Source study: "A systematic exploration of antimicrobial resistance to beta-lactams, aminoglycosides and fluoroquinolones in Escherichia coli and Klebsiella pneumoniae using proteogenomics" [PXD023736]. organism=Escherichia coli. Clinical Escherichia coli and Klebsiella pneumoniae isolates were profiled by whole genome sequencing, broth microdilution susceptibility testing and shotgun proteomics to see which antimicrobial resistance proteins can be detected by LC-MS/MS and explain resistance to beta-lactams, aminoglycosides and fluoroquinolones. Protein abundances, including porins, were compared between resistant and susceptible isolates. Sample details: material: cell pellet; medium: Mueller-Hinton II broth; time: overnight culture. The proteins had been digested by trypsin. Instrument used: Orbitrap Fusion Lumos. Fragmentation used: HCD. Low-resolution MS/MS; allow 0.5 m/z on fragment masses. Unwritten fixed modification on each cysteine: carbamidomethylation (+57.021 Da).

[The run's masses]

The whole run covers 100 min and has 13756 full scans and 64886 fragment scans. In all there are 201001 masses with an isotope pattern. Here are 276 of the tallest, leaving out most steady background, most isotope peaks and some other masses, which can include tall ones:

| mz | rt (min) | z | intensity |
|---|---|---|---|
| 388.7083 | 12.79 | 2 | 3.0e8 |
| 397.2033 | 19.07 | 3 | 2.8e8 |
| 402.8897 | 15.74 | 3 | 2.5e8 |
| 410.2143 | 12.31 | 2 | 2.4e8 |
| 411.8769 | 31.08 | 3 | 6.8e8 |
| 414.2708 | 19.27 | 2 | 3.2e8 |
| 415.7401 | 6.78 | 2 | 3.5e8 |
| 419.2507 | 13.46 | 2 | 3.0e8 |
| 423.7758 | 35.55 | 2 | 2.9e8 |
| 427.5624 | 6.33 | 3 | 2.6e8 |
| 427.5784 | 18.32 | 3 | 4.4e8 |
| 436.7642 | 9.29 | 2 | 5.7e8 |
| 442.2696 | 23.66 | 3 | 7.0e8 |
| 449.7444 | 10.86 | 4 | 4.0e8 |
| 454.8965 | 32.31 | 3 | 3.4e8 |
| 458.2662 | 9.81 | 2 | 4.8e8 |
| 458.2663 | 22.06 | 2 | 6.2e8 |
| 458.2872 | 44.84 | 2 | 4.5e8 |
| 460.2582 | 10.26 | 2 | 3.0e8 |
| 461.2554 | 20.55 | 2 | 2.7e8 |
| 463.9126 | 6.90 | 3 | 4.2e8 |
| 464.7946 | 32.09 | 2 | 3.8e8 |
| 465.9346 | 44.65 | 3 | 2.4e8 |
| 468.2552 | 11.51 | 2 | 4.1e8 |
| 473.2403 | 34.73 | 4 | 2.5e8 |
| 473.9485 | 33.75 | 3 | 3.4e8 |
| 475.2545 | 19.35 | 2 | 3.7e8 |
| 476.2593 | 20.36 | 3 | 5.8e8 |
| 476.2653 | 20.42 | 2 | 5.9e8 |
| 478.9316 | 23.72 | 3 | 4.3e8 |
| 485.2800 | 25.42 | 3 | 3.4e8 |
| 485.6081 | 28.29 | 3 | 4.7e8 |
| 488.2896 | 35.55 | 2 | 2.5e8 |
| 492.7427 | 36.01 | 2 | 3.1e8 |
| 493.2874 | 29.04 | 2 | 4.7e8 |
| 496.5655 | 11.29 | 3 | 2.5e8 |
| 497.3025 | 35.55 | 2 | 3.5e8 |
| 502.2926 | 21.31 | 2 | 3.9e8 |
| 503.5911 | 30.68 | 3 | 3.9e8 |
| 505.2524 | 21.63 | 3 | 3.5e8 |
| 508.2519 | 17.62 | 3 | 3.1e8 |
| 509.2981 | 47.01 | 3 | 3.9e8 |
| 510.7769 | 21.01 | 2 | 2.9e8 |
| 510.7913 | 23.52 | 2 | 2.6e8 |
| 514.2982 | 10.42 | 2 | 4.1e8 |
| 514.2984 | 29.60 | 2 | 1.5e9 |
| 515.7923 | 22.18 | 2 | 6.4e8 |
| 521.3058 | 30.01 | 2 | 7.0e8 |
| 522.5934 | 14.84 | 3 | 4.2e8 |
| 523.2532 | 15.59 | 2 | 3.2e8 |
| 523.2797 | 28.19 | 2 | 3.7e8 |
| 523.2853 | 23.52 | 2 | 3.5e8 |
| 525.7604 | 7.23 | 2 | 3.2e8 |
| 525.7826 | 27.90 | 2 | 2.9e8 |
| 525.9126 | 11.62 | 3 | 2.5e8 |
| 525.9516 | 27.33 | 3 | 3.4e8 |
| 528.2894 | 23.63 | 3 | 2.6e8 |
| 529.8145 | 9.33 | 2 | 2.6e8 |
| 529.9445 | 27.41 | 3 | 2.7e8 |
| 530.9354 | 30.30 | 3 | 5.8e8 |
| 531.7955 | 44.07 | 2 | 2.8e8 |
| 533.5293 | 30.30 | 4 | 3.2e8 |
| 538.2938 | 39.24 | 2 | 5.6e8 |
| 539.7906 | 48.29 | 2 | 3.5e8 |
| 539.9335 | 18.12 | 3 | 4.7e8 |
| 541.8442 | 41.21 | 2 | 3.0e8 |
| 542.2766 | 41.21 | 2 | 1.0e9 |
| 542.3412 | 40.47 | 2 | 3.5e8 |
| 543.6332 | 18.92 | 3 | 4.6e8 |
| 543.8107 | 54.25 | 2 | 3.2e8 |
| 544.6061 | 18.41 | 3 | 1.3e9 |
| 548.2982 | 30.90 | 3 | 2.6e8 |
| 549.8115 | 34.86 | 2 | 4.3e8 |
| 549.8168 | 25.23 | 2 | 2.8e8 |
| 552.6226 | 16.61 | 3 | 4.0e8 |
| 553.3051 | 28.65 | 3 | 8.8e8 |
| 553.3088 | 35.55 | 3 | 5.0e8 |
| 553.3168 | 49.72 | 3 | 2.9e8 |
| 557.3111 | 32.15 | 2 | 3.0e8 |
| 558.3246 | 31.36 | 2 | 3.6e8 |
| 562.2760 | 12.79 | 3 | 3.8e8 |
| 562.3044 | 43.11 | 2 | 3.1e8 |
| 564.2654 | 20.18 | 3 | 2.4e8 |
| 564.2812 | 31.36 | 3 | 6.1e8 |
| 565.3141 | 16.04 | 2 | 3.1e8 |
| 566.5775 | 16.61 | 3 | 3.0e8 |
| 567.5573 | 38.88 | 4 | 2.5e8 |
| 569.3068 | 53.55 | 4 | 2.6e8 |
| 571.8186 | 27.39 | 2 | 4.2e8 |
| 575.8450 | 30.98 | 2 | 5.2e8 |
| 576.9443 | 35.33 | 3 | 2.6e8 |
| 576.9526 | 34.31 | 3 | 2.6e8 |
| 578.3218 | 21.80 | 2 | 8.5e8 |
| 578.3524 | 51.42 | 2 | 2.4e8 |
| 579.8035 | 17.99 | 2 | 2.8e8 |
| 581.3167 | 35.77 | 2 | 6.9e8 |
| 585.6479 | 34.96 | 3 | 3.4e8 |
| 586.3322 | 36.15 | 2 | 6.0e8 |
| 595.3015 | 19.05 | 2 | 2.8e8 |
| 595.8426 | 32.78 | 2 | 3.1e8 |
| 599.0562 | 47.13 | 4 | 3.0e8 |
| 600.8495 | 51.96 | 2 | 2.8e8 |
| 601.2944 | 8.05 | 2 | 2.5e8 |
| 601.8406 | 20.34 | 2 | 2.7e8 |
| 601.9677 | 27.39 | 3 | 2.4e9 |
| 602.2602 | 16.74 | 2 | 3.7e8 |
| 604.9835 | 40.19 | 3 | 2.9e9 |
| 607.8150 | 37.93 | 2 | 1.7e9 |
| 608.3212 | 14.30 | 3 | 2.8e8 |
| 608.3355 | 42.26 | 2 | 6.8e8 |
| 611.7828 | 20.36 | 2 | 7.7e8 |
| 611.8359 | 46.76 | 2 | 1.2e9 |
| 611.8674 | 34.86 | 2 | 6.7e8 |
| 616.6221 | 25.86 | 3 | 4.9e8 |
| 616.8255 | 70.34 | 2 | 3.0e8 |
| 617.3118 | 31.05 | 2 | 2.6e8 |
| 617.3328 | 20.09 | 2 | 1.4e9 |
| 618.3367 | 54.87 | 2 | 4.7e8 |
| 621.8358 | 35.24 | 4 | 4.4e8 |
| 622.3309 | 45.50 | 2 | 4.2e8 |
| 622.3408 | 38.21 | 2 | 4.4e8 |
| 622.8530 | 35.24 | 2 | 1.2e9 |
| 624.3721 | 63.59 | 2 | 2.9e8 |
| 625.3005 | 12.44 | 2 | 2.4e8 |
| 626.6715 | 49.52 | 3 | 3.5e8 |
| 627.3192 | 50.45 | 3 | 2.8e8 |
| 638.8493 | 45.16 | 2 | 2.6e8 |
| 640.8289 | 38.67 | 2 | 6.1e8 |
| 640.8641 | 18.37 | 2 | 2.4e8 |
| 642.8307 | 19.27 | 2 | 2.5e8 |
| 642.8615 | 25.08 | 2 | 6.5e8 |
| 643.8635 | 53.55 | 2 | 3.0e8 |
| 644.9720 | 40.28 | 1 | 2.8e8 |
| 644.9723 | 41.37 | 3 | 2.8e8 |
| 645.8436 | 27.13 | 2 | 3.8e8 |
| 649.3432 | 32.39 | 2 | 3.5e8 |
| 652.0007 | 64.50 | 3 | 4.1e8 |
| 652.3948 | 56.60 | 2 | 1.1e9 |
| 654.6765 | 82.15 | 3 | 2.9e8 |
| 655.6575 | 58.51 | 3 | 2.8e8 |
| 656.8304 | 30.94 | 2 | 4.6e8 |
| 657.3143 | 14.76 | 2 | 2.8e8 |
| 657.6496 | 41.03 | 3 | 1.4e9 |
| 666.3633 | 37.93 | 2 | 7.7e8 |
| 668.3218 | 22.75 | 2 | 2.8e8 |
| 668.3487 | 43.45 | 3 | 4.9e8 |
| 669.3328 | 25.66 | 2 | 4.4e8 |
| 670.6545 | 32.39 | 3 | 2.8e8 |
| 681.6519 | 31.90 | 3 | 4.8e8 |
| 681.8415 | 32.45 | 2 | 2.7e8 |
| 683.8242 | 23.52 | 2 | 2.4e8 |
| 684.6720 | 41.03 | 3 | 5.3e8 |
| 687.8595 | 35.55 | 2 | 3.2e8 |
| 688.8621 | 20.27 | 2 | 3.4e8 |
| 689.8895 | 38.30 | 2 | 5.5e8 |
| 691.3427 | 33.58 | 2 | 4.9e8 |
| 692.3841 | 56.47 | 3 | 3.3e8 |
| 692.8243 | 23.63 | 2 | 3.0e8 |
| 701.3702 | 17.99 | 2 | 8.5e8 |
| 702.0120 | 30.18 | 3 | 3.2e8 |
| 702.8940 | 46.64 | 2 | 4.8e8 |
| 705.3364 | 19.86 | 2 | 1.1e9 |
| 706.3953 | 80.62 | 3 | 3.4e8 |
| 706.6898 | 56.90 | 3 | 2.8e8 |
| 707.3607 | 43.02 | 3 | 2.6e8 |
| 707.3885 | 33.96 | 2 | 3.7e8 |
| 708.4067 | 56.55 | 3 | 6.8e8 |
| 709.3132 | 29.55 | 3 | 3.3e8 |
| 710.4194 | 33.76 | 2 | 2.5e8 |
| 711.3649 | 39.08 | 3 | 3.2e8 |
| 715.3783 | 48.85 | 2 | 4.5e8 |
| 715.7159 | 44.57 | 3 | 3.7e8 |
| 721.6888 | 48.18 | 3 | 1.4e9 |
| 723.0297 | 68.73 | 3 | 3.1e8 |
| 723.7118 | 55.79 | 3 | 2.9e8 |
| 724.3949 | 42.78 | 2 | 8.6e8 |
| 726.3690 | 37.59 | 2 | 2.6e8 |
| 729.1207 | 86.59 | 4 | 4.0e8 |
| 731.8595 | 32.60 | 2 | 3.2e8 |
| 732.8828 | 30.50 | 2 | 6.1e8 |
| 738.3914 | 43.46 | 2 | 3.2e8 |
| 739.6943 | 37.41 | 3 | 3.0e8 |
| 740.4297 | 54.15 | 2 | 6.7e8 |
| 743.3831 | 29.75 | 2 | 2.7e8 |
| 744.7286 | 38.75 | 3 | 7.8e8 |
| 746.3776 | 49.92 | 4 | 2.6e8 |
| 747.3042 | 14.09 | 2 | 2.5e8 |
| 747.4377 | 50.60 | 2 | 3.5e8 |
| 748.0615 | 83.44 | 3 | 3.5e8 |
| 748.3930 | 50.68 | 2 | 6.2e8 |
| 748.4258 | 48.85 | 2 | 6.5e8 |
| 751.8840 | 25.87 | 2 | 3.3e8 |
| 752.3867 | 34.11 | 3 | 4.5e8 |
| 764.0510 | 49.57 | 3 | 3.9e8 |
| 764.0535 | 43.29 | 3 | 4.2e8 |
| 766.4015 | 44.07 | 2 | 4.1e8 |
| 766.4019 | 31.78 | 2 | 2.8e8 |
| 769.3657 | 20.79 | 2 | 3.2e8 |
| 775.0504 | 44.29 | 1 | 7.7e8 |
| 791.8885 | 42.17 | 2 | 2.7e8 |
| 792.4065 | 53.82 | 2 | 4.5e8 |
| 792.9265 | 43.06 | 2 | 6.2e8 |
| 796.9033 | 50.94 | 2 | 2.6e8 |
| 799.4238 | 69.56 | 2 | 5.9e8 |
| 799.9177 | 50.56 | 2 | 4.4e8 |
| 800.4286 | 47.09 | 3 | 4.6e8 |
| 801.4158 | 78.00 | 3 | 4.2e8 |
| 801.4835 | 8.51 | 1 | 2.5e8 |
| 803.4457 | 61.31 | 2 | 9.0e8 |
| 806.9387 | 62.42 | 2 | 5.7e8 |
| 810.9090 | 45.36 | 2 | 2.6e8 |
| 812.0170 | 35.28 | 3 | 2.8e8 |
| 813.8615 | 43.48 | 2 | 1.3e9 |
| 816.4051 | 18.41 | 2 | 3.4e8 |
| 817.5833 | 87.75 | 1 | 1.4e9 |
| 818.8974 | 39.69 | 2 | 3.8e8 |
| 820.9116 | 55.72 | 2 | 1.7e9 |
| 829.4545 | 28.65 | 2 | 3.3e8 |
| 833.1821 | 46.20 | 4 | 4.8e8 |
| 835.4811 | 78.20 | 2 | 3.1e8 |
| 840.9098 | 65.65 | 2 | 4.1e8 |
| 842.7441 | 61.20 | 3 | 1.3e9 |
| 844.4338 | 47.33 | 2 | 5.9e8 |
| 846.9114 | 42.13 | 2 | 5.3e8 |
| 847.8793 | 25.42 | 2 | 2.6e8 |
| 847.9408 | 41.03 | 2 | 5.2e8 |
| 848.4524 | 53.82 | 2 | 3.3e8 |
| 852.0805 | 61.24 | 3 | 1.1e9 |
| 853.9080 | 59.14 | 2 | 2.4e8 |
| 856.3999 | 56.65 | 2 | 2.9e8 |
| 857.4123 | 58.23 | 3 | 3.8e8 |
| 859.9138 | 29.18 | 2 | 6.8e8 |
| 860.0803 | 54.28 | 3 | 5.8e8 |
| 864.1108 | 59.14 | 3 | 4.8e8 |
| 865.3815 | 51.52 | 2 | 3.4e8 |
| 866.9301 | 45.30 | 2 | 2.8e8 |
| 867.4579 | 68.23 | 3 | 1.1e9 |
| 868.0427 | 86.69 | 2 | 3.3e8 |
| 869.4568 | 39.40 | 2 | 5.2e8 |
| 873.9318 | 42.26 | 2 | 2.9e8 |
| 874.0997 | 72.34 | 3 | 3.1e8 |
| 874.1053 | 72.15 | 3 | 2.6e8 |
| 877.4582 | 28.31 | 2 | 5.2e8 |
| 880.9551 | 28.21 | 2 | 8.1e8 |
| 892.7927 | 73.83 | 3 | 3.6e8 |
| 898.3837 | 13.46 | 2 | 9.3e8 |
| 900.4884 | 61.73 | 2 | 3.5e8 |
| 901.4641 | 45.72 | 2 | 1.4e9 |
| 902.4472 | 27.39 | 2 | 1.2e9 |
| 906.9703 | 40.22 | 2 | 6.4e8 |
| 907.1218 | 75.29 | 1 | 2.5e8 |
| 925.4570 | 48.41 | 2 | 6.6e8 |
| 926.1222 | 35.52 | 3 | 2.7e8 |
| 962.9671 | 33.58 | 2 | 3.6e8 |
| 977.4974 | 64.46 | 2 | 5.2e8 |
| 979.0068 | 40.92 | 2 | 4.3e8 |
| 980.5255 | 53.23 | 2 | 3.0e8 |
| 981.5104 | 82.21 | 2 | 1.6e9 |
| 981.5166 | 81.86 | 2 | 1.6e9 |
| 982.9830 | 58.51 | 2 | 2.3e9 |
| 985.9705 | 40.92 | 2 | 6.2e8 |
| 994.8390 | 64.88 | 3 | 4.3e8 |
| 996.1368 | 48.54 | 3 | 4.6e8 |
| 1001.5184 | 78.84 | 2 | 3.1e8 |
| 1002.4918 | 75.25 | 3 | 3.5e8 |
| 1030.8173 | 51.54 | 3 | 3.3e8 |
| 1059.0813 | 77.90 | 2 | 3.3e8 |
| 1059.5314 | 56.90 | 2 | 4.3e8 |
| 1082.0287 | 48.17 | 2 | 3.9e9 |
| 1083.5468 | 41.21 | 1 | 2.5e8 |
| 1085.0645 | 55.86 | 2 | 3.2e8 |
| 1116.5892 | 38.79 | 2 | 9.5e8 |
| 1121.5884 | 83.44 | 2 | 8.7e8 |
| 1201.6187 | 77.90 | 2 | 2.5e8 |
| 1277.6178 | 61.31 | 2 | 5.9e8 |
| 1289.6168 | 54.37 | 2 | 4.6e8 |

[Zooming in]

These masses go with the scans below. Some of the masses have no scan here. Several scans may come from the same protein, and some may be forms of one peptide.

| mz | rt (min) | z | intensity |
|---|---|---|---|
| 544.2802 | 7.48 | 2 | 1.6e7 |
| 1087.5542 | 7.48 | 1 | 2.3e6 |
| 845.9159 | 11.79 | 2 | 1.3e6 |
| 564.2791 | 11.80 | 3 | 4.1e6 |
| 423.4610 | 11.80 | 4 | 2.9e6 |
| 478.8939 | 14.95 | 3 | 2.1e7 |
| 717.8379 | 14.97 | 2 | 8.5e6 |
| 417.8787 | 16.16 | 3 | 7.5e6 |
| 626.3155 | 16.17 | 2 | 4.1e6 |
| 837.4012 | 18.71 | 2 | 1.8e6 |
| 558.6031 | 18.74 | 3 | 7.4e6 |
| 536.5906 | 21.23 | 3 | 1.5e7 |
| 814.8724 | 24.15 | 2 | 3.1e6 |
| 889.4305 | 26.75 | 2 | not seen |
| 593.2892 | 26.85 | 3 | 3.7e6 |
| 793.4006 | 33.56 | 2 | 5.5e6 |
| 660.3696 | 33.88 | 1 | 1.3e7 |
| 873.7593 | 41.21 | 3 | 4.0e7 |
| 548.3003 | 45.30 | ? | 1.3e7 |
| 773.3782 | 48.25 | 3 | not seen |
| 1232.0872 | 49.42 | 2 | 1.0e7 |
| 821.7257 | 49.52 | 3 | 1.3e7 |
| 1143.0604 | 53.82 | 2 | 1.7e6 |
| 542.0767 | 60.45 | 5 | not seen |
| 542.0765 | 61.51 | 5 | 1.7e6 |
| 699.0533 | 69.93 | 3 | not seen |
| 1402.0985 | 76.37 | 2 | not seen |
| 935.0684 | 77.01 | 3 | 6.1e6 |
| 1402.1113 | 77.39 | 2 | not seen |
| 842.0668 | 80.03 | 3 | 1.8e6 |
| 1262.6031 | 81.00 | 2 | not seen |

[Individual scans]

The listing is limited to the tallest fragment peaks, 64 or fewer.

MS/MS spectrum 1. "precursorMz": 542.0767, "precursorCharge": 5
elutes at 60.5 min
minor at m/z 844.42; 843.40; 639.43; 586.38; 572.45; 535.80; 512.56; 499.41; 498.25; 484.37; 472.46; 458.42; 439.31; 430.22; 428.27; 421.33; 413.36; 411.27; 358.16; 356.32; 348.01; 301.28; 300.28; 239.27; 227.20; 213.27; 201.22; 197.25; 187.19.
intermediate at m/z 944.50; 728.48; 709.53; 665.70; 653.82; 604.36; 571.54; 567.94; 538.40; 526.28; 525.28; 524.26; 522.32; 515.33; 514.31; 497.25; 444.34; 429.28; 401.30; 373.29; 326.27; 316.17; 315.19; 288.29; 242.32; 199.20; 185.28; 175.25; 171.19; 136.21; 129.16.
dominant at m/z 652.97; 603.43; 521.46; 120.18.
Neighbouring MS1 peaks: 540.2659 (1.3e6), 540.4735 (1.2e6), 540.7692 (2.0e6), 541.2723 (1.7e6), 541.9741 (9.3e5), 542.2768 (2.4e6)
Leading candidate: M[Oxidation]AHQHDRLEAVIFTPTDW[Trp->Kynurenin]HLLR
Certainty: 90%
Protein: Universal stress protein E (uspE, P0AAC2)
Assignments:
y1 +R	175.25
y2 +L	288.29
y3 +L	401.30
y4 +H	538.40
y5 +W[Trp->Kynurenin]	728.48
y6 +D	843.40
y7 +T	944.50
y8^2 +P	521.46
b9^2	567.94
b10^2 +A	603.43
b11^2 +V	652.97
b12^2 +I	709.53
immonium F	120.18

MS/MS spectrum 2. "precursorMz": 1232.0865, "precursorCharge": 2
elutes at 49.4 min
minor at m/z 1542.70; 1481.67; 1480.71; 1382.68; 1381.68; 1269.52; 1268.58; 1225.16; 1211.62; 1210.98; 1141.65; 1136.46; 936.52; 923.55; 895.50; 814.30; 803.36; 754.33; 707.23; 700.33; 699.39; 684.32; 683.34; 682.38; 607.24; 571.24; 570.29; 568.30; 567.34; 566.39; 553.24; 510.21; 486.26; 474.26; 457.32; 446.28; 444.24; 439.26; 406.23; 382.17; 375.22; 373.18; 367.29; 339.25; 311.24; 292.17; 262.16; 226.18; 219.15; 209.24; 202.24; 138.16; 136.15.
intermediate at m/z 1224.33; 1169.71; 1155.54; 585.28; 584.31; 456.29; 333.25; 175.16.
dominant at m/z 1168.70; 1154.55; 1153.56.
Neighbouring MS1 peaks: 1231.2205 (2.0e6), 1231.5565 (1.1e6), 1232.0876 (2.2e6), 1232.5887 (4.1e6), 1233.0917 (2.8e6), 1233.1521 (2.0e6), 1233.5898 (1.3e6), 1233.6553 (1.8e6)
Leading candidate: AM[Oxidation]YQNM[Oxidation]LVVIDPNQDDQPALR
Certainty: 99%
Protein: Universal stress protein E (uspE, P0AAC2)
Assignments:
y1 +R	175.16
y4 +PAL	456.29
y5 +Q	584.31
y6 +D	699.39
y7 +D	814.30
y10 +PNQ	1153.56
y11 +D	1268.58
y12 +I	1381.68
y13 +V	1480.71
b2 +AM[Oxidation]	219.15
b3 +Y	382.17
b4 +Q	510.21
y4-NH3	439.26
y5-H2O	566.39
y5-NH3	567.34
y10-NH3	1136.46
b5-NH3	607.24
b6-NH3	754.33
immonium Y	136.15
y4 iso1	457.32
y5-NH3 iso1	568.30
y5 iso1	585.28
y6 iso1	700.33
y10 iso1	1154.55
y11 iso1	1269.52
y12 iso1	1382.68
y13 iso1	1481.67

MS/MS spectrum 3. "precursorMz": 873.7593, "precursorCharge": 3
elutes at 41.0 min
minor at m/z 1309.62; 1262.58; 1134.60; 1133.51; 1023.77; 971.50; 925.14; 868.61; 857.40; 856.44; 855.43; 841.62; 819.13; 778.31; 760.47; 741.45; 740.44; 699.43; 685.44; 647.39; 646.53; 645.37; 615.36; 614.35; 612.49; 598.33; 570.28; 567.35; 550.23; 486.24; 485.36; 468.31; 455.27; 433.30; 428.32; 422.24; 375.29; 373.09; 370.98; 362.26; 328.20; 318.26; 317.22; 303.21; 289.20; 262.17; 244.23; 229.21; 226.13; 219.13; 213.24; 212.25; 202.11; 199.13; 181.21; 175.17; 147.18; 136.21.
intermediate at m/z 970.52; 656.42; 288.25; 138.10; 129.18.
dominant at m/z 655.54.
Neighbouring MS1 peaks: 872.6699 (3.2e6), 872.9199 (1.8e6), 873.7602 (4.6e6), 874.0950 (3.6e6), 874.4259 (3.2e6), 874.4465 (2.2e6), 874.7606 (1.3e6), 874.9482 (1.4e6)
Relative to scan 2, this peptide measures about 156.10 Da heavier. Shared peaks include scan 2's b2 and y1. Moved by the same mass: scan 2's y4 to 612.49 (y5 here), y5 to 740.44 (y6 here), y6 to 855.43 (y7 here), y7 to 970.52 (y8 here), y10 to 1309.62 (y11 here).
Leading candidate: AM[Oxidation]YQNM[Oxidation]LVVIDPNQDDQPALRR
Certainty: 99%
Protein: Universal stress protein E (uspE, P0AAC2)
Assignments:
y1 +R	175.17
y5	612.49
y6 +Q	740.44
y6^2	370.98
y7 +D	855.43
y7^2	428.32
y8 +D	970.52
y8^2	486.24
y11 +PNQ	1309.62
y11^2	655.54
y14^2 +VID	819.13
y15^2 +V	868.61
y16^2 +L	925.14
b2 +AM[Oxidation]	219.13
y11-H2O^2	646.53
y13-H2O^2	760.47
a7	856.44
immonium Y	136.21
y6 iso1	741.45
y8 iso1	971.50

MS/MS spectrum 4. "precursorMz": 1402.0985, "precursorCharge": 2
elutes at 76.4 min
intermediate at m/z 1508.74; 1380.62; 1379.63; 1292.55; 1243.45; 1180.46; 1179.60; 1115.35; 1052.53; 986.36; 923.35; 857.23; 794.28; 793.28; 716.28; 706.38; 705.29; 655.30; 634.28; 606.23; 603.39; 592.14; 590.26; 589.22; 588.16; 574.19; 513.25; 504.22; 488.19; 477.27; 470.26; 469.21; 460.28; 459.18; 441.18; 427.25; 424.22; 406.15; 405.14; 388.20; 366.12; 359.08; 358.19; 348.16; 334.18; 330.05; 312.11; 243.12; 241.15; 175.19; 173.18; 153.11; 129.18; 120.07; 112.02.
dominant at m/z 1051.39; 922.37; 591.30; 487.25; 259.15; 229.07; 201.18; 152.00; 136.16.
Leading candidate: DLEEFAM[Oxidation]SYEESLKEESDSVFM[Oxidation]R
Certainty: 99%
Protein: Uncharacterized protein YbeL (ybeL, P0AAU1)
Assignments:
y1 +R	175.19
y5	655.30
y8 +ESD	986.36
y9 +E	1115.35
y10 +K	1243.45
b2 +DL	229.07
b3 +E	358.19
b4 +E	487.25
b5 +F	634.28
b6 +A	705.29
a2	201.18
a3	330.05
a4	459.18
a5	606.23
y3 or b4-H2O	469.21
immonium F	120.07
immonium Y	136.16
b4 iso1	488.19

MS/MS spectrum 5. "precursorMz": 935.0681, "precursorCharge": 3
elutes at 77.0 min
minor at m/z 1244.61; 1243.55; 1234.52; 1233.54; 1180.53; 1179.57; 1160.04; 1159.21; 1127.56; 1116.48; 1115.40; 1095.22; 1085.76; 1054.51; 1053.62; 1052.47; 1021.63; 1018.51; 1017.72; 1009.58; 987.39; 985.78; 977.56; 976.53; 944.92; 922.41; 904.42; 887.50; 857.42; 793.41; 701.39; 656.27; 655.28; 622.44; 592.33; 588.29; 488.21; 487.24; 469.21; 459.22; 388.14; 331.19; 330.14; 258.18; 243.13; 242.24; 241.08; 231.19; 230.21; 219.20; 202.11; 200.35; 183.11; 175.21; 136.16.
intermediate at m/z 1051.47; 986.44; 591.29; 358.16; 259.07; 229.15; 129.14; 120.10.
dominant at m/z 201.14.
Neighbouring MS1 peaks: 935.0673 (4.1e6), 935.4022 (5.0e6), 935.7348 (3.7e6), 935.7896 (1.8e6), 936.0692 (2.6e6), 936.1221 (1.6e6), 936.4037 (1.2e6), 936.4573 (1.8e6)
The same neutral mass as scan 4, at another charge. Shared peaks include scan 4's b2, b3, b4, y1, y5, y8, y9 and y10.
Leading candidate: DLEEFAM[Oxidation]SYEESLKEESDSVFM[Oxidation]R
Certainty: 99%
Protein: Uncharacterized protein YbeL (ybeL, P0AAU1)
Assignments:
y1 +R	175.21
y3 +FM[Oxidation]	469.21
y5 +SV	655.28
y7 +SD	857.42
y8 +E	986.44
y9 +E	1115.40
y10 +K	1243.55
y16^2	976.53
y18^2 +AM[Oxidation]	1085.76
b2 +DL	229.15
b3 +E	358.16
b4 +E	487.24
b17^2	1017.72
a2	201.14
a3	330.14
a4	459.22
immonium F	120.10
immonium Y	136.16
y5 iso1	656.27
y8 iso1	987.39
y9 iso1	1116.48
y10 iso1	1244.61

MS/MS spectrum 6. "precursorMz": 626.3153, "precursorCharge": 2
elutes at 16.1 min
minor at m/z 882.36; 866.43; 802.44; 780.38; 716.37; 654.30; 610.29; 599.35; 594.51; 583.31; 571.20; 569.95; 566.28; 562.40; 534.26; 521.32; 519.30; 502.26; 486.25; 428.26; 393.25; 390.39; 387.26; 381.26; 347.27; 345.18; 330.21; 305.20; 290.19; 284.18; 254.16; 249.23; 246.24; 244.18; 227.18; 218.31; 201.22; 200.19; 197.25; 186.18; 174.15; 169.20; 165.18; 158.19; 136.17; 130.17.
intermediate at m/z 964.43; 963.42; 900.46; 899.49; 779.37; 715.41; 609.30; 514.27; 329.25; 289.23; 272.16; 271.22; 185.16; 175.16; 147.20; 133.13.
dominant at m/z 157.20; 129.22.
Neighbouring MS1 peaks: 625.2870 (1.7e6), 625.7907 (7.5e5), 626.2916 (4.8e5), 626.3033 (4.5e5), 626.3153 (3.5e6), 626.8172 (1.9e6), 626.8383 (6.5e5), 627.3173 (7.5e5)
Leading candidate: KCPSPVW[Trp->Kynurenin]M[Oxidation]VK
Certainty: 90%
Protein: Universal stress protein E (uspE, P0AAC2)
Assignments:
y1 +K	147.20
y2 +V	246.24
y3 +M[Oxidation]	393.25
y4 +W[Trp->Kynurenin]	583.31
y6 +PV	779.37
y6^2	390.39
y7 +S	866.43
y8 +P	963.42
y9^2 +C	562.40
b2 +KC	289.23
y1-H2O	129.22
y4-NH3	566.28
b2-H2O	271.22
b2-NH3	272.16
y6 iso1	780.38
y8 iso1	964.43

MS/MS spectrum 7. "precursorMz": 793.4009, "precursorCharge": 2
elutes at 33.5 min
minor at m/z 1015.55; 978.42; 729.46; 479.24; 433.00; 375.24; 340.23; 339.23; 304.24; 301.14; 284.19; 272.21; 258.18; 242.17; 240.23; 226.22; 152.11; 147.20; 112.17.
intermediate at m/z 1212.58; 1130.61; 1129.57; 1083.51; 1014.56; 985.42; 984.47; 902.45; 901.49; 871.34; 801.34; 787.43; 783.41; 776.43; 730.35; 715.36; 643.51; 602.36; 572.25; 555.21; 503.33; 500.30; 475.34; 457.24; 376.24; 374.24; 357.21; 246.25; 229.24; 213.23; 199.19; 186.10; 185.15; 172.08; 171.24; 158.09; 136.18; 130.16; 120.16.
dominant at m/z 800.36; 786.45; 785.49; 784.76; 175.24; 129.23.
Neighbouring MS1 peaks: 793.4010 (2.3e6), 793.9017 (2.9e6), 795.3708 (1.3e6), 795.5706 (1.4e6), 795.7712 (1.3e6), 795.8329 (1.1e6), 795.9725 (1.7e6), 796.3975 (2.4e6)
Leading candidate: NGERDIDALVEQAR
Certainty: 99%
Protein: Uncharacterized protein YbeL (ybeL, P0AAU1)
Assignments:
y1 +R	175.24
y2 +A	246.25
y3 +Q	374.24
y4 +E	503.33
y5 +V	602.36
y6 +L	715.36
y7 +A	786.45
y8 +D	901.49
y9 +I	1014.56
y10 +D	1129.57
y11^2 +R	643.51
b2 +NG	172.08
b3 +E	301.14
b4 +R	457.24
b5 +D	572.25
b7 +ID	800.36
b8 +A	871.34
b9 +L	984.47
b10 +V	1083.51
b11 +E	1212.58
y1-NH3	158.09
y3-NH3	357.21
b5-NH3	555.21
b7-NH3	783.41
p-H2O^2	784.76
y7 iso1	787.43
b7 iso1	801.34
y8 iso1	902.45
b9 iso1	985.42
y9 iso1	1015.55
y10 iso1	1130.61

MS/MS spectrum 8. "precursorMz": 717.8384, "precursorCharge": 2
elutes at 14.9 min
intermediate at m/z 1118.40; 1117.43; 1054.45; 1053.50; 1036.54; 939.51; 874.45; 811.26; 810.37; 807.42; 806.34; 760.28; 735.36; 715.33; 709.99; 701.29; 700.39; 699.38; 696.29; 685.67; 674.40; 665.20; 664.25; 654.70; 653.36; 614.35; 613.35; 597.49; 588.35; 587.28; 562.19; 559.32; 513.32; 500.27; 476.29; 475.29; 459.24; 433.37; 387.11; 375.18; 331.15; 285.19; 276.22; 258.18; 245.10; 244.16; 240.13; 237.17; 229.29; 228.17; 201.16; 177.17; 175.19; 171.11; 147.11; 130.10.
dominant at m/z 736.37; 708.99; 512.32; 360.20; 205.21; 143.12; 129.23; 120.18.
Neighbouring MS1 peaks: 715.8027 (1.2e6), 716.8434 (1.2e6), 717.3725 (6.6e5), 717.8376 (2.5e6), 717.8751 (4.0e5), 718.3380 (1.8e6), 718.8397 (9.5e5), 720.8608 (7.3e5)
Leading candidate: FGINENM[Oxidation]THVEK
Certainty: 99%
Protein: Universal stress protein E (uspE, P0AAC2)
Assignments:
y1 +K	147.11
y2 +E	276.22
y3 +V	375.18
y4 +H	512.32
y5 +T	613.35
y6 +M[Oxidation]	760.28
y7 +N	874.45
y9 +NE	1117.43
y9^2	559.32
b2 +FG	205.21
a2	177.17
p-H2O^2	708.99
y5 iso1	614.35
y9 iso1	1118.40

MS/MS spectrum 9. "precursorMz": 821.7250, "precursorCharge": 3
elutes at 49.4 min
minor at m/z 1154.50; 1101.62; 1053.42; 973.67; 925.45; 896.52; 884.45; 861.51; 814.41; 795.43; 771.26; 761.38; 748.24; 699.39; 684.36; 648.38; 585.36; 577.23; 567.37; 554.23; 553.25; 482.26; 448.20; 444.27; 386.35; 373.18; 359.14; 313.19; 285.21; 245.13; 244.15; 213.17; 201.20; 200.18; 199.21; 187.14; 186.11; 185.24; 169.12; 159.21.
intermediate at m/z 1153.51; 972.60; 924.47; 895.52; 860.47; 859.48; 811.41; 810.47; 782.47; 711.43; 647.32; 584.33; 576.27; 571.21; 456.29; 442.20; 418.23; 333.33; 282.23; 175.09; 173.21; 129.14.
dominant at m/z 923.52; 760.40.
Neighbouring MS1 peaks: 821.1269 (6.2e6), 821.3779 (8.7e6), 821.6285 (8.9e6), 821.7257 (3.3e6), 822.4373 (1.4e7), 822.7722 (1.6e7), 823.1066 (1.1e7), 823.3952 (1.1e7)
The same neutral mass as scan 2, in a different charge state and at about the same time. The peaks in common include scan 2's y1, y4, y5, y6, y7 and y10.
Leading candidate: AM[Oxidation]YQNM[Oxidation]LVVIDPNQDDQPALR
Certainty: 90%
Protein: Universal stress protein E (uspE, P0AAC2)
Assignments:
y1 +R	175.09
y3 +AL	359.14
y4 +P	456.29
y5 +Q	584.33
y6 +D	699.39
y7 +D	814.41
y10 +PNQ	1153.51
b6	771.26
b7 +L	884.45
y5-NH3	567.37
y10 iso1	1154.50

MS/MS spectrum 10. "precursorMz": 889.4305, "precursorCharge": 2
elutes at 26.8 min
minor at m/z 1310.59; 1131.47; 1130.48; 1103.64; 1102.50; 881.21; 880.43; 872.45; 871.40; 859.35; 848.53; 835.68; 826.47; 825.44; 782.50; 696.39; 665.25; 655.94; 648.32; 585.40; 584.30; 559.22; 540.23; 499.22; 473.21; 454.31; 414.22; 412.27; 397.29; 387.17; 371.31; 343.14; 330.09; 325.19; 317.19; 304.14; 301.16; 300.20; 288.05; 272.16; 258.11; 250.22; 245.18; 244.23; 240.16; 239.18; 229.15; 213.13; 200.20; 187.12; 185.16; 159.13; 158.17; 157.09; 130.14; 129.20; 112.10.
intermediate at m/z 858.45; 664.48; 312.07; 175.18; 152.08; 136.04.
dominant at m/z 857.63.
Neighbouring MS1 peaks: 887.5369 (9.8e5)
Leading candidate: SAVEPFIRDDM[Oxidation]SPAAR
Certainty: 90%
Protein: Protease 4 (sppA, P08395)
Assignments:
y1 +R	175.18
y3 +AA	317.19
y4 +P	414.22
y6 +M[Oxidation]S	648.32
y12^2	696.39
b2 +SA	159.13
b3 +V	258.11
b4 +E	387.17
b10	1130.48
y1-H2O	157.09
y2-NH3	229.15
y3-NH3	300.20
y4-NH3	397.29
b3-H2O	240.16
a8	872.45
a10	1102.50
p-H2O^2	880.43
b10 iso1	1131.47

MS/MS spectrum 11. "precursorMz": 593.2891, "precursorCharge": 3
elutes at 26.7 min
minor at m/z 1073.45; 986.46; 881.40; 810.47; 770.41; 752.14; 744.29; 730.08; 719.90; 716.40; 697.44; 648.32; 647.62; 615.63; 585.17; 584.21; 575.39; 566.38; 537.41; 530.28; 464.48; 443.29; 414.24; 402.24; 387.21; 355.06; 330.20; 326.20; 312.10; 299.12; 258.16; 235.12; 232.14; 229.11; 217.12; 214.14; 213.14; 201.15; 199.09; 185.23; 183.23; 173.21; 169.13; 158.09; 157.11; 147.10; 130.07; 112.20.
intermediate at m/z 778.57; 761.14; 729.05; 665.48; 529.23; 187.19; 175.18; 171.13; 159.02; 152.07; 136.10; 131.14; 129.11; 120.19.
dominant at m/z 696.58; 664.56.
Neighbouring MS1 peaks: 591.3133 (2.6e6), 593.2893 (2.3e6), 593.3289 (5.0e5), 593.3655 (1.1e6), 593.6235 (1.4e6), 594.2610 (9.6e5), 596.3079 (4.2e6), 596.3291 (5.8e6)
The same neutral mass as scan 10, in a different charge state and at about the same time. The peaks in common include that scan's b2, b3, b4, y1, y4, y6 and y12^2.
Leading candidate: SAVEPFIRDDM[Oxidation]SPAAR
Certainty: 99%
Protein: Protease 4 (sppA, P08395)
Assignments:
y1 +R	175.18
y4 +PAA	414.24
y6 +M[Oxidation]S	648.32
y12^2	696.58
y13^2 +E	761.14
y14^2 +V	810.47
b2 +SA	159.02
b3 +V	258.16
b4 +E	387.21
b7 +PFI	744.29
y1-H2O	157.11
y2-NH3	229.11
y3-H2O	299.12
a2	131.14
a7	716.40
immonium F	120.19

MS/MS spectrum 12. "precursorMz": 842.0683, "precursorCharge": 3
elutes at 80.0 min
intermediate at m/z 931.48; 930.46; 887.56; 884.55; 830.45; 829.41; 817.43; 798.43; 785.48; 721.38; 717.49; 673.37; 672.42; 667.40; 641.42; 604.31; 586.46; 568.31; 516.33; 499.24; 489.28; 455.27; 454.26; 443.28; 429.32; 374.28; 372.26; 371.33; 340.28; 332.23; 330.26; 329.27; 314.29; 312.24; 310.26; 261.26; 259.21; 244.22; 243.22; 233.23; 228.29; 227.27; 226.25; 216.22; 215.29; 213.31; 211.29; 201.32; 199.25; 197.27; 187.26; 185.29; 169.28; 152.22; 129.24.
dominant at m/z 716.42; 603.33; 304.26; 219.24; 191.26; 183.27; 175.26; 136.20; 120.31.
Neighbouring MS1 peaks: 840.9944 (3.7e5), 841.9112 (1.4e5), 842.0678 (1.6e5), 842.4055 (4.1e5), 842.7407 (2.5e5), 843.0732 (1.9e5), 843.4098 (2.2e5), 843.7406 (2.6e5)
Leading candidate: AFLPIYDFSYEM[Oxidation]TTLLSPDER
Certainty: 99%
Protein: Universal stress protein E (uspE, P0AAC2)
Assignments:
y1 +R	175.26
y2 +E	304.26
y4 +PD	516.33
y5 +S	603.33
y6 +L	716.42
y7 +L	829.41
y8 +T	930.46
b2 +AF	219.24
b3 +L	332.23
b4 +P	429.32
y4-NH3	499.24
b3-H2O	314.29
a2	191.26
immonium F	120.31
immonium Y	136.20
y5 iso1	604.31
y6 iso1	717.49
y7 iso1	830.45
y8 iso1	931.48

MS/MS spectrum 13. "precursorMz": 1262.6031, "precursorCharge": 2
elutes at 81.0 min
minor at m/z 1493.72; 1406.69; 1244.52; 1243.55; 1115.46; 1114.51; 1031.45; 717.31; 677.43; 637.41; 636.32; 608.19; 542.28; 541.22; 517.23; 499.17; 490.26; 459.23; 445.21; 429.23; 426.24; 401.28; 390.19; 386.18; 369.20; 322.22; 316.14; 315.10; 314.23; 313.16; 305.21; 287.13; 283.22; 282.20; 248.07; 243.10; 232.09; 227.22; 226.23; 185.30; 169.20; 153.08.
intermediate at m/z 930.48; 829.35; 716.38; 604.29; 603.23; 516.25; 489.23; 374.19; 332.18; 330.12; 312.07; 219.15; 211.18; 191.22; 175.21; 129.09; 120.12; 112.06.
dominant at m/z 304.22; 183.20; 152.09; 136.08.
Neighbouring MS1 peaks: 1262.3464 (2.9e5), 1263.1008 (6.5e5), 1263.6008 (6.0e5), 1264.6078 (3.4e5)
The same neutral mass as scan 12, in a different charge state. Shared peaks include scan 12's b3, b4, y1, y4, y5, y6, y7 and y8.
Leading candidate: AFLPIYDFSYEM[Oxidation]TTLLSPDER
Certainty: 99%
Protein: Universal stress protein E (uspE, P0AAC2)
Assignments:
y1 +R	175.21
y4 +PDE	516.25
y5 +S	603.23
y6 +L	716.38
y7 +L	829.35
y8 +T	930.48
y9 +T	1031.45
b2 +AF	219.15
b3 +L	332.18
b4 +P	429.23
b5 +I	542.28
b12	1493.72
y2-NH3	287.13
y4-NH3	499.17
b3-H2O	314.23
a2	191.22
a4	401.28
a6	677.43
a3 or y2	304.22
immonium F	120.12
immonium Y	136.08
y4 iso1	517.23
y5 iso1	604.29
y6 iso1	717.31

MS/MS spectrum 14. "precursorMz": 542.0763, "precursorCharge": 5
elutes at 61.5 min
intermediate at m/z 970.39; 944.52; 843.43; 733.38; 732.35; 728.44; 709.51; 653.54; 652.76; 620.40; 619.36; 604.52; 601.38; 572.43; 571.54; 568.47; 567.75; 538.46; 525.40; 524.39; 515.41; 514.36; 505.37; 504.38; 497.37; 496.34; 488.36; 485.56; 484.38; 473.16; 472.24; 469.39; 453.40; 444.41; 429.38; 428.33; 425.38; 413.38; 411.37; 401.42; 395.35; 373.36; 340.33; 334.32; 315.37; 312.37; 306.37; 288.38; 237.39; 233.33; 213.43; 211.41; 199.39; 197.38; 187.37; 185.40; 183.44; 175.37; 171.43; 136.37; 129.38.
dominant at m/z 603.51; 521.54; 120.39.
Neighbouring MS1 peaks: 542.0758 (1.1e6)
The same precursor as scan 1. The peaks in common include that scan's y1, y2, y3, y4, y5, y6, y7 and y8^2.
Leading candidate: M[Oxidation]AHQHDRLEAVIFTPTDW[Trp->Kynurenin]HLLR
Certainty: 90%
Protein: Universal stress protein E (uspE, P0AAC2)
Assignments:
y1 +R	175.37
y2 +L	288.38
y3 +L	401.42
y4 +H	538.46
y5 +W[Trp->Kynurenin]	728.44
y6 +D	843.43
y7 +T	944.52
y8^2 +P	521.54
b4	484.38
b9^2	567.75
b10^2 +A	603.51
b11^2 +V	652.76
b12^2 +I	709.51
immonium F	120.39

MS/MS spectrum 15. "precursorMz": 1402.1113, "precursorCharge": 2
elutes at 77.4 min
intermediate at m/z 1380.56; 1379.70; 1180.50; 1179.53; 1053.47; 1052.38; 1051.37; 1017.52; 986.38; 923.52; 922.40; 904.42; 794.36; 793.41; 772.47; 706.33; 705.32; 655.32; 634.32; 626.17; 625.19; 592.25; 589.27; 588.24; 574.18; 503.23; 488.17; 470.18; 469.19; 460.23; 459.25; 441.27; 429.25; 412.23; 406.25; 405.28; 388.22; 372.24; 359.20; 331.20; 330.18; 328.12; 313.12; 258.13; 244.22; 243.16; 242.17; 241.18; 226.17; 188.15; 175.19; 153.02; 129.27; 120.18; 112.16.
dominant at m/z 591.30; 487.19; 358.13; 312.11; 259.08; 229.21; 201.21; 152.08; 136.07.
The same neutral mass as scan 5, in a different charge state and at about the same time. The peaks in common include scan 5's b2, b3, b4, b17^2, y1, y5 and y8.
Leading candidate: DLEEFAM[Oxidation]SYEESLKEESDSVFM[Oxidation]R
Certainty: 90%
Protein: Uncharacterized protein YbeL (ybeL, P0AAU1)
Assignments:
y1 +R	175.19
y5	655.32
y8 +ESD	986.38
b2 +DL	229.21
b3 +E	358.13
b4 +E	487.19
b5 +F	634.32
b6 +A	705.32
b17^2	1017.52
a2	201.21
a3	330.18
a4	459.25
y3 or b4-H2O	469.19
immonium F	120.18
immonium Y	136.07

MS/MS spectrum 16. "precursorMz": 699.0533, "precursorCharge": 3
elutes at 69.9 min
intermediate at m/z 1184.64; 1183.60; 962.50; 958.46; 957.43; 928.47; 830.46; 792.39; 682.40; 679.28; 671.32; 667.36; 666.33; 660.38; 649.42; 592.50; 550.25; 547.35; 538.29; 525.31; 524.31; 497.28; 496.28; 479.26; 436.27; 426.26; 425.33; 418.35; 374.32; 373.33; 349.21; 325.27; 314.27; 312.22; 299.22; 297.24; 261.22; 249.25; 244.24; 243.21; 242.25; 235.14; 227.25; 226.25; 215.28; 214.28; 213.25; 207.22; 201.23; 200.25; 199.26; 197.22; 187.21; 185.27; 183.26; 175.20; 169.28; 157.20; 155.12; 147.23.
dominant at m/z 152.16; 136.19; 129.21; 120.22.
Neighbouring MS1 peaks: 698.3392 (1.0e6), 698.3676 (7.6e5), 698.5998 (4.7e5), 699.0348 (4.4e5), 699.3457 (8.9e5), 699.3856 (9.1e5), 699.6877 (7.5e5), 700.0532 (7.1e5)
Leading candidate: QIPAQQVFPGAQGLLEGLTK
Certainty: 98%
Protein: a variant or close relative of Protease 4 (sppA, P08395)
Assignments:
y1 +K	147.23
y4 +GLT	418.35
y5 +E	547.35
y6 +L	660.38
y8 +GL	830.46
y12	1183.60
y12^2	592.50
b2 +QI	242.25
b5 +PAQ	538.29
b6 +Q	666.33
y1-H2O	129.21
a2	214.28
immonium F	120.22
y12 iso1	1184.64

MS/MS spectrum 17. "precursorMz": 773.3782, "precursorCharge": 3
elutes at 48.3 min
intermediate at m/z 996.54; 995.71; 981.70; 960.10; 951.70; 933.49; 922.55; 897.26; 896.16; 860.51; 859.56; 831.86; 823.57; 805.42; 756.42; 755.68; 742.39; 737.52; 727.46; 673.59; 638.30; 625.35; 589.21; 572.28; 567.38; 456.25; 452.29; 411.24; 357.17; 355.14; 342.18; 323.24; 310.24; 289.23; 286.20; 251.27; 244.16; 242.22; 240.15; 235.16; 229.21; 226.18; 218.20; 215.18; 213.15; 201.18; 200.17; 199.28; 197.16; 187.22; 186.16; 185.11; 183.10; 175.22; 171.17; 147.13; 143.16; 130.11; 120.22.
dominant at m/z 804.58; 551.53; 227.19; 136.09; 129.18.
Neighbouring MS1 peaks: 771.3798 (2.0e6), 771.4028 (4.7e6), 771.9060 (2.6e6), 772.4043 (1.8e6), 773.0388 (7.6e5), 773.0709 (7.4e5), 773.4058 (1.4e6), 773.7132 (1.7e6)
Leading candidate: AGLDPEQPPKTW[Trp->Kynurenin]QDLADYAAK
Certainty: 80%
Protein: sn-glycerol-3-phosphate-binding periplasmic protein UgpB (ugpB, P0AG81), if the peptide is right
Assignments:
y1 +K	147.13
y2 +A	218.20
y3 +A	289.23
y4 +Y	452.29
y5 +D	567.38
y6 +A	638.30
y14^2	804.58
y17^2 +PEQ	981.70
b3 +AGL	242.22
b4 +D	357.17
y2-NH3	201.18
y15-H2O^2	859.56
b2 or y1-H2O	129.18
immonium Y	136.09

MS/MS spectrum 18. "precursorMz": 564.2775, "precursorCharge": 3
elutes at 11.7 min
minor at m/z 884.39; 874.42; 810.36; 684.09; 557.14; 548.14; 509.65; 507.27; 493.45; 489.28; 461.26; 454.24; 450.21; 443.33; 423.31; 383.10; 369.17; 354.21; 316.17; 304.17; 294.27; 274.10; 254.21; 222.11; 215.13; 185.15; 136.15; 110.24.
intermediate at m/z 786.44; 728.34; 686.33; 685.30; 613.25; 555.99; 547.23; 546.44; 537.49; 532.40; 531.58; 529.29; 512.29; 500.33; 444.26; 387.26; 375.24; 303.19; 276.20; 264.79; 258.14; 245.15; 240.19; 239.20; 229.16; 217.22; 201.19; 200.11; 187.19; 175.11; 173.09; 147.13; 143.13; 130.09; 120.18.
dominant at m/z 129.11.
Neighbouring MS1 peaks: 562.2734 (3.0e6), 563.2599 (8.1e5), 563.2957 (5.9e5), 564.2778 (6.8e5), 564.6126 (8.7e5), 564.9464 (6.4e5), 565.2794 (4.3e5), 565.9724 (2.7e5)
Relative to scan 8, this peptide measures about 256.15 Da heavier. Shared peaks include that scan's y1, y2, y3, y4, y5 and y7. Moved by the same mass: scan 8's b2 to 461.26 (b4 here).
Leading candidate: QKFGINENM[Oxidation]THVEK
Certainty: 99%
Protein: Universal stress protein E (uspE, P0AAC2)
Assignments:
y1 +K	147.13
y2 +E	276.20
y3 +V	375.24
y4 +H	512.29
y5 +T	613.25
y7 +NM[Oxidation]	874.42
b4	461.26
y2-H2O	258.14
b2-H2O	239.20
b2-NH3	240.19
b4-H2O	443.33
b4-NH3	444.26
a2	229.16
y1-H2O or b2^2	129.11
immonium H	110.24
immonium F	120.18

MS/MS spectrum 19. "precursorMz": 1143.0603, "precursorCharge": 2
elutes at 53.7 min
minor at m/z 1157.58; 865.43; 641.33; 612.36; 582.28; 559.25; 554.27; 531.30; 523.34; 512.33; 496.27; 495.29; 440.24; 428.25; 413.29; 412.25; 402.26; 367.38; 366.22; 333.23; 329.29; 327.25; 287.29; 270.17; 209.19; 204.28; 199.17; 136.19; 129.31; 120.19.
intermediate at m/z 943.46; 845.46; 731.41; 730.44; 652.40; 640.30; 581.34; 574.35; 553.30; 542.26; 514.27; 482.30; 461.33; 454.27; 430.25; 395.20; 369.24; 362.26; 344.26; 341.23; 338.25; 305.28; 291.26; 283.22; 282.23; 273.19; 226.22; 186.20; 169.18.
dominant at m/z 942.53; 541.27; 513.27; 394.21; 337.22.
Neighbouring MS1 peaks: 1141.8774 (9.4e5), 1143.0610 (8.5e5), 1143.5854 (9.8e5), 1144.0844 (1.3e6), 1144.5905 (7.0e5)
Leading candidate: TGNAPAILQVYEVGTATM[Oxidation]M[Oxidation]ASK
Certainty: 60%
Protein: sn-glycerol-3-phosphate-binding periplasmic protein UgpB (ugpB, P0AG81), if the peptide is right
Assignments:
y3 +ASK	305.28
y11	1157.58
b3 +TGN	273.19
b4 +A	344.26
b6 +PA	512.33
y5-H2O	581.34
b4-NH3	327.25
b6-NH3	495.29
immonium Y	136.19
y5-H2O iso1	582.28

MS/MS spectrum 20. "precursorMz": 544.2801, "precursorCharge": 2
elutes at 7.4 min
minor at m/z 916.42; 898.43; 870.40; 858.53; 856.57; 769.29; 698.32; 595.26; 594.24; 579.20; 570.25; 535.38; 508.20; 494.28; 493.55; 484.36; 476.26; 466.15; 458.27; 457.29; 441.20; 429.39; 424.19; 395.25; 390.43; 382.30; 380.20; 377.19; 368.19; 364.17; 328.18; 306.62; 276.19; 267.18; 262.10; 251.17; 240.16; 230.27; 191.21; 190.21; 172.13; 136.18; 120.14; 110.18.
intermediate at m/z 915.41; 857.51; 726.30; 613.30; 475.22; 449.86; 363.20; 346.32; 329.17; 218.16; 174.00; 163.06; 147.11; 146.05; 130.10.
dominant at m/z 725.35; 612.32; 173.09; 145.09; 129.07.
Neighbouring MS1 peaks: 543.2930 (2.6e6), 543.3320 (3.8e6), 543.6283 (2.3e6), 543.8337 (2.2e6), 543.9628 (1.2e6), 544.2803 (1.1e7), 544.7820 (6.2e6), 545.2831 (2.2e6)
Leading candidate: TAW[Trp->Kynurenin]IHEQAK
Certainty: 90%
Protein: Universal stress protein E (uspE, P0AAC2)
Assignments:
y1 +K	147.11
y2 +A	218.16
y3 +Q	346.32
y4 +E	475.22
y5 +H	612.32
y5^2	306.62
y6 +I	725.35
y7 +W[Trp->Kynurenin]	915.41
b2 +TA	173.09
b3 +W[Trp->Kynurenin]	363.20
b7	870.40
y1-H2O	129.07
y3-H2O	328.18
y3-NH3	329.17
y5-H2O	594.24
y7-NH3	898.43
a2	145.09
p-H2O^2	535.38
immonium H	110.18
b3 iso1	364.17
y6 iso1	726.30
y7 iso1	916.42

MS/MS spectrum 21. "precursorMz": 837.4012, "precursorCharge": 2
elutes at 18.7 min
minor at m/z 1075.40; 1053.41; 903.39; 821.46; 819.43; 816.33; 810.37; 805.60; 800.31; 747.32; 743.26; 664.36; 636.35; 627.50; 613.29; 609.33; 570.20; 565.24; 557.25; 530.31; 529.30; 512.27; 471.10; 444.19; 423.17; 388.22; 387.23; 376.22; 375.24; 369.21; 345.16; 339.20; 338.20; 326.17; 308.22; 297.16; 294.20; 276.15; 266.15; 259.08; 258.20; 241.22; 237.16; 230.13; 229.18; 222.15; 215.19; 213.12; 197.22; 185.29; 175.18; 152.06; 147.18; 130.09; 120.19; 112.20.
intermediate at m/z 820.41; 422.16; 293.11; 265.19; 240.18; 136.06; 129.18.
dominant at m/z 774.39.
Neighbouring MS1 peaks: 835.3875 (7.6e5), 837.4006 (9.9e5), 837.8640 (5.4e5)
Compared with scan 18, the neutral mass is about 17.02 Da lighter. Shared peaks include that scan's y1, y2, y3, y4 and y5. Moved by the same mass: that scan's b4 to 444.19.
Leading candidate: [Gln->pyro-Glu]-QKFGINENM[Oxidation]THVEK
Certainty: 99%
Protein: Universal stress protein E (uspE, P0AAC2)
Assignments:
y1 +K	147.18
y2 +E	276.15
y3 +V	375.24
y4 +H	512.27
y5 +T	613.29
b2 +[Gln->pyro-Glu]-QK	240.18
b3 +F	387.23
b4 +G	444.19
b5 +I	557.25
b7 +NE	800.31
y1-H2O	129.18
y2-H2O	258.20
y6-NH3	743.26
b2-H2O	222.15
b3-H2O	369.21
a5	529.30
immonium F	120.19

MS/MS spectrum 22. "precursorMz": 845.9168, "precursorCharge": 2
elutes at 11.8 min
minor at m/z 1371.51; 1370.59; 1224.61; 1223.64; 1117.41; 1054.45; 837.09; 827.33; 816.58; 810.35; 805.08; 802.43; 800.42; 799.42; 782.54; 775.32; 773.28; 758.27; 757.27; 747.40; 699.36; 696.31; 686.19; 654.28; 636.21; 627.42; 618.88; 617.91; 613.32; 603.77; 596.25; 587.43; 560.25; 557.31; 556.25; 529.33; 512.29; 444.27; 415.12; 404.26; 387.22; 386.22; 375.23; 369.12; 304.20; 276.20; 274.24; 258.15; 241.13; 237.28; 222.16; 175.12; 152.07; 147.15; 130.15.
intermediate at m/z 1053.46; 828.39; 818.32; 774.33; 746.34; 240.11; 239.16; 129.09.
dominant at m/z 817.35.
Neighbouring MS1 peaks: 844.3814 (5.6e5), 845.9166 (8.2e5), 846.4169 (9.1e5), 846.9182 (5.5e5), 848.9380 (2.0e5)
The same neutral mass as scan 18, at another charge and at about the same time. Shared peaks include scan 18's y1, y2, y3, y4 and y5.
Leading candidate: QKFGINENM[Oxidation]THVEK
Certainty: 99%
Protein: Universal stress protein E (uspE, P0AAC2)
Assignments:
y1 +K	147.15
y2 +E	276.20
y3 +V	375.23
y4 +H	512.29
y5 +T	613.32
y9	1117.41
b3 +QKF	404.26
b7	817.35
y1-H2O	129.09
y2-H2O	258.15
y5-NH3	596.25
b2-H2O	239.16
b3-H2O	386.22
b3-NH3	387.22
b4-NH3	444.27
b5-H2O	556.25
b5-NH3	557.31
b7-H2O	799.42
p-H2O^2	837.09
b7 iso1	818.32

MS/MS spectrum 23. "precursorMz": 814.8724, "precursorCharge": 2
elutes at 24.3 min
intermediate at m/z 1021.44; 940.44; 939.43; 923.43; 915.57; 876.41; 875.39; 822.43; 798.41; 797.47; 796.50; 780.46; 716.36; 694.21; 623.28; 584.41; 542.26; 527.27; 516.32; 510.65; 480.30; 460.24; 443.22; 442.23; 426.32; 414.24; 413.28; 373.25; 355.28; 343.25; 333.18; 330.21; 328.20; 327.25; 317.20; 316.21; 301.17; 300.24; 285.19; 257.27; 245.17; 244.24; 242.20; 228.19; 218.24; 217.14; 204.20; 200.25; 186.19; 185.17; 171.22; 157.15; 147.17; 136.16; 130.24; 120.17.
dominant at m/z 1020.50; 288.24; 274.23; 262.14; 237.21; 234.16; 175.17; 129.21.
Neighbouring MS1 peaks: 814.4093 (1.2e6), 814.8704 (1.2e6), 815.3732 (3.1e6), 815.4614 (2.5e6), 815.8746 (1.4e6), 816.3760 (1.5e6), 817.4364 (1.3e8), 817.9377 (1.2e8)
Leading candidate: NFAGGDQPSM[Oxidation]QYIGK
Certainty: 99%
Protein: Protease 4 (sppA, P08395)
Assignments:
y1 +K	147.17
y2 +G	204.20
y3 +I	317.20
y4 +Y	480.30
y8	939.43
b2 +NF	262.14
b3 +A	333.18
y1-H2O	129.21
y2-H2O	186.19
y3-NH3	300.24
b2-NH3	245.17
b3-NH3	316.21
b4-NH3	373.25
a2	234.16
immonium F	120.17
immonium Y	136.16
y8 iso1	940.44

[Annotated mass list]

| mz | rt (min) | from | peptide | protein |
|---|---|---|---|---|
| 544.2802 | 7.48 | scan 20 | TAW[Trp->Kynurenin]IHEQAK | uspE |
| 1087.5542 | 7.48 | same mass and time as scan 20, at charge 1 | TAW[Trp->Kynurenin]IHEQAK | uspE |
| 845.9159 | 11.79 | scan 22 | QKFGINENM[Oxidation]THVEK | uspE |
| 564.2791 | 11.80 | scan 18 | QKFGINENM[Oxidation]THVEK | uspE |
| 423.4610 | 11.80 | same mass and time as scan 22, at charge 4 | QKFGINENM[Oxidation]THVEK | uspE |
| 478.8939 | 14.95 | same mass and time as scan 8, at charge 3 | FGINENM[Oxidation]THVEK | uspE |
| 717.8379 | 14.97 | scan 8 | FGINENM[Oxidation]THVEK | uspE |
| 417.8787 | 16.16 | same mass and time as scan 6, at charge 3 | KCPSPVW[Trp->Kynurenin]M[Oxidation]VK | uspE |
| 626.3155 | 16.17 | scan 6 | KCPSPVW[Trp->Kynurenin]M[Oxidation]VK | uspE |
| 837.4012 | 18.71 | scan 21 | [Gln->pyro-Glu]-QKFGINENM[Oxidation]THVEK | uspE |
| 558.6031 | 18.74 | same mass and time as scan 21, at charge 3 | [Gln->pyro-Glu]-QKFGINENM[Oxidation]THVEK | uspE |
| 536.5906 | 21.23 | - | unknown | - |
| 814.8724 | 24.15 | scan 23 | NFAGGDQPSM[Oxidation]QYIGK | sppA |
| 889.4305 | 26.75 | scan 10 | SAVEPFIRDDM[Oxidation]SPAAR | sppA |
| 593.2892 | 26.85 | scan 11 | SAVEPFIRDDM[Oxidation]SPAAR | sppA |
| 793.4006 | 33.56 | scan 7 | NGERDIDALVEQAR | ybeL |
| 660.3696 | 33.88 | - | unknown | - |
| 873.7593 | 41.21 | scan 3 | AM[Oxidation]YQNM[Oxidation]LVVIDPNQDDQPALRR | uspE |
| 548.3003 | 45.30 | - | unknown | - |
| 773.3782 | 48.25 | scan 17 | AGLDPEQPPKTW[Trp->Kynurenin]QDLADYAAK (uncertain) | ugpB, if the peptide is right |
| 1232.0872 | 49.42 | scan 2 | AM[Oxidation]YQNM[Oxidation]LVVIDPNQDDQPALR | uspE |
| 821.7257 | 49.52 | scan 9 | AM[Oxidation]YQNM[Oxidation]LVVIDPNQDDQPALR | uspE |
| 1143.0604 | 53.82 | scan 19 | TGNAPAILQVYEVGTATM[Oxidation]M[Oxidation]ASK (uncertain) | ugpB, if the peptide is right |
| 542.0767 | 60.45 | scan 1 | M[Oxidation]AHQHDRLEAVIFTPTDW[Trp->Kynurenin]HLLR | uspE |
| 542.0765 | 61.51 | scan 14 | M[Oxidation]AHQHDRLEAVIFTPTDW[Trp->Kynurenin]HLLR | uspE |
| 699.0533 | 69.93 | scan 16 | QIPAQQVFPGAQGLLEGLTK | a variant or close relative of sppA |
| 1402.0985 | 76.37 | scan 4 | DLEEFAM[Oxidation]SYEESLKEESDSVFM[Oxidation]R | ybeL |
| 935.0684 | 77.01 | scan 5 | DLEEFAM[Oxidation]SYEESLKEESDSVFM[Oxidation]R | ybeL |
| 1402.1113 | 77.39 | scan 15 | DLEEFAM[Oxidation]SYEESLKEESDSVFM[Oxidation]R | ybeL |
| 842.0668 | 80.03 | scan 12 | AFLPIYDFSYEM[Oxidation]TTLLSPDER | uspE |
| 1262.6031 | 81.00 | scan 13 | AFLPIYDFSYEM[Oxidation]TTLLSPDER | uspE |

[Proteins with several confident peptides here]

- Scans 1, 2, 3, 6, 8, 9, 12, 13, 14, 18, 20, 21 and 22: 8 peptides of Universal stress protein E (uspE, P0AAC2). These scans cover residues 2-23, 37-57, 69-77, 115-146 and 234-247 of its 316 residues.
- Scans 4, 5, 7 and 15: 2 peptides of Uncharacterized protein YbeL (ybeL, P0AAU1). These scans cover residues 21-34 and 58-80 of its 160 residues.
- Scans 10, 11, 16 and 23: 3 peptides of Protease 4 (sppA, P08395) or of its close relatives.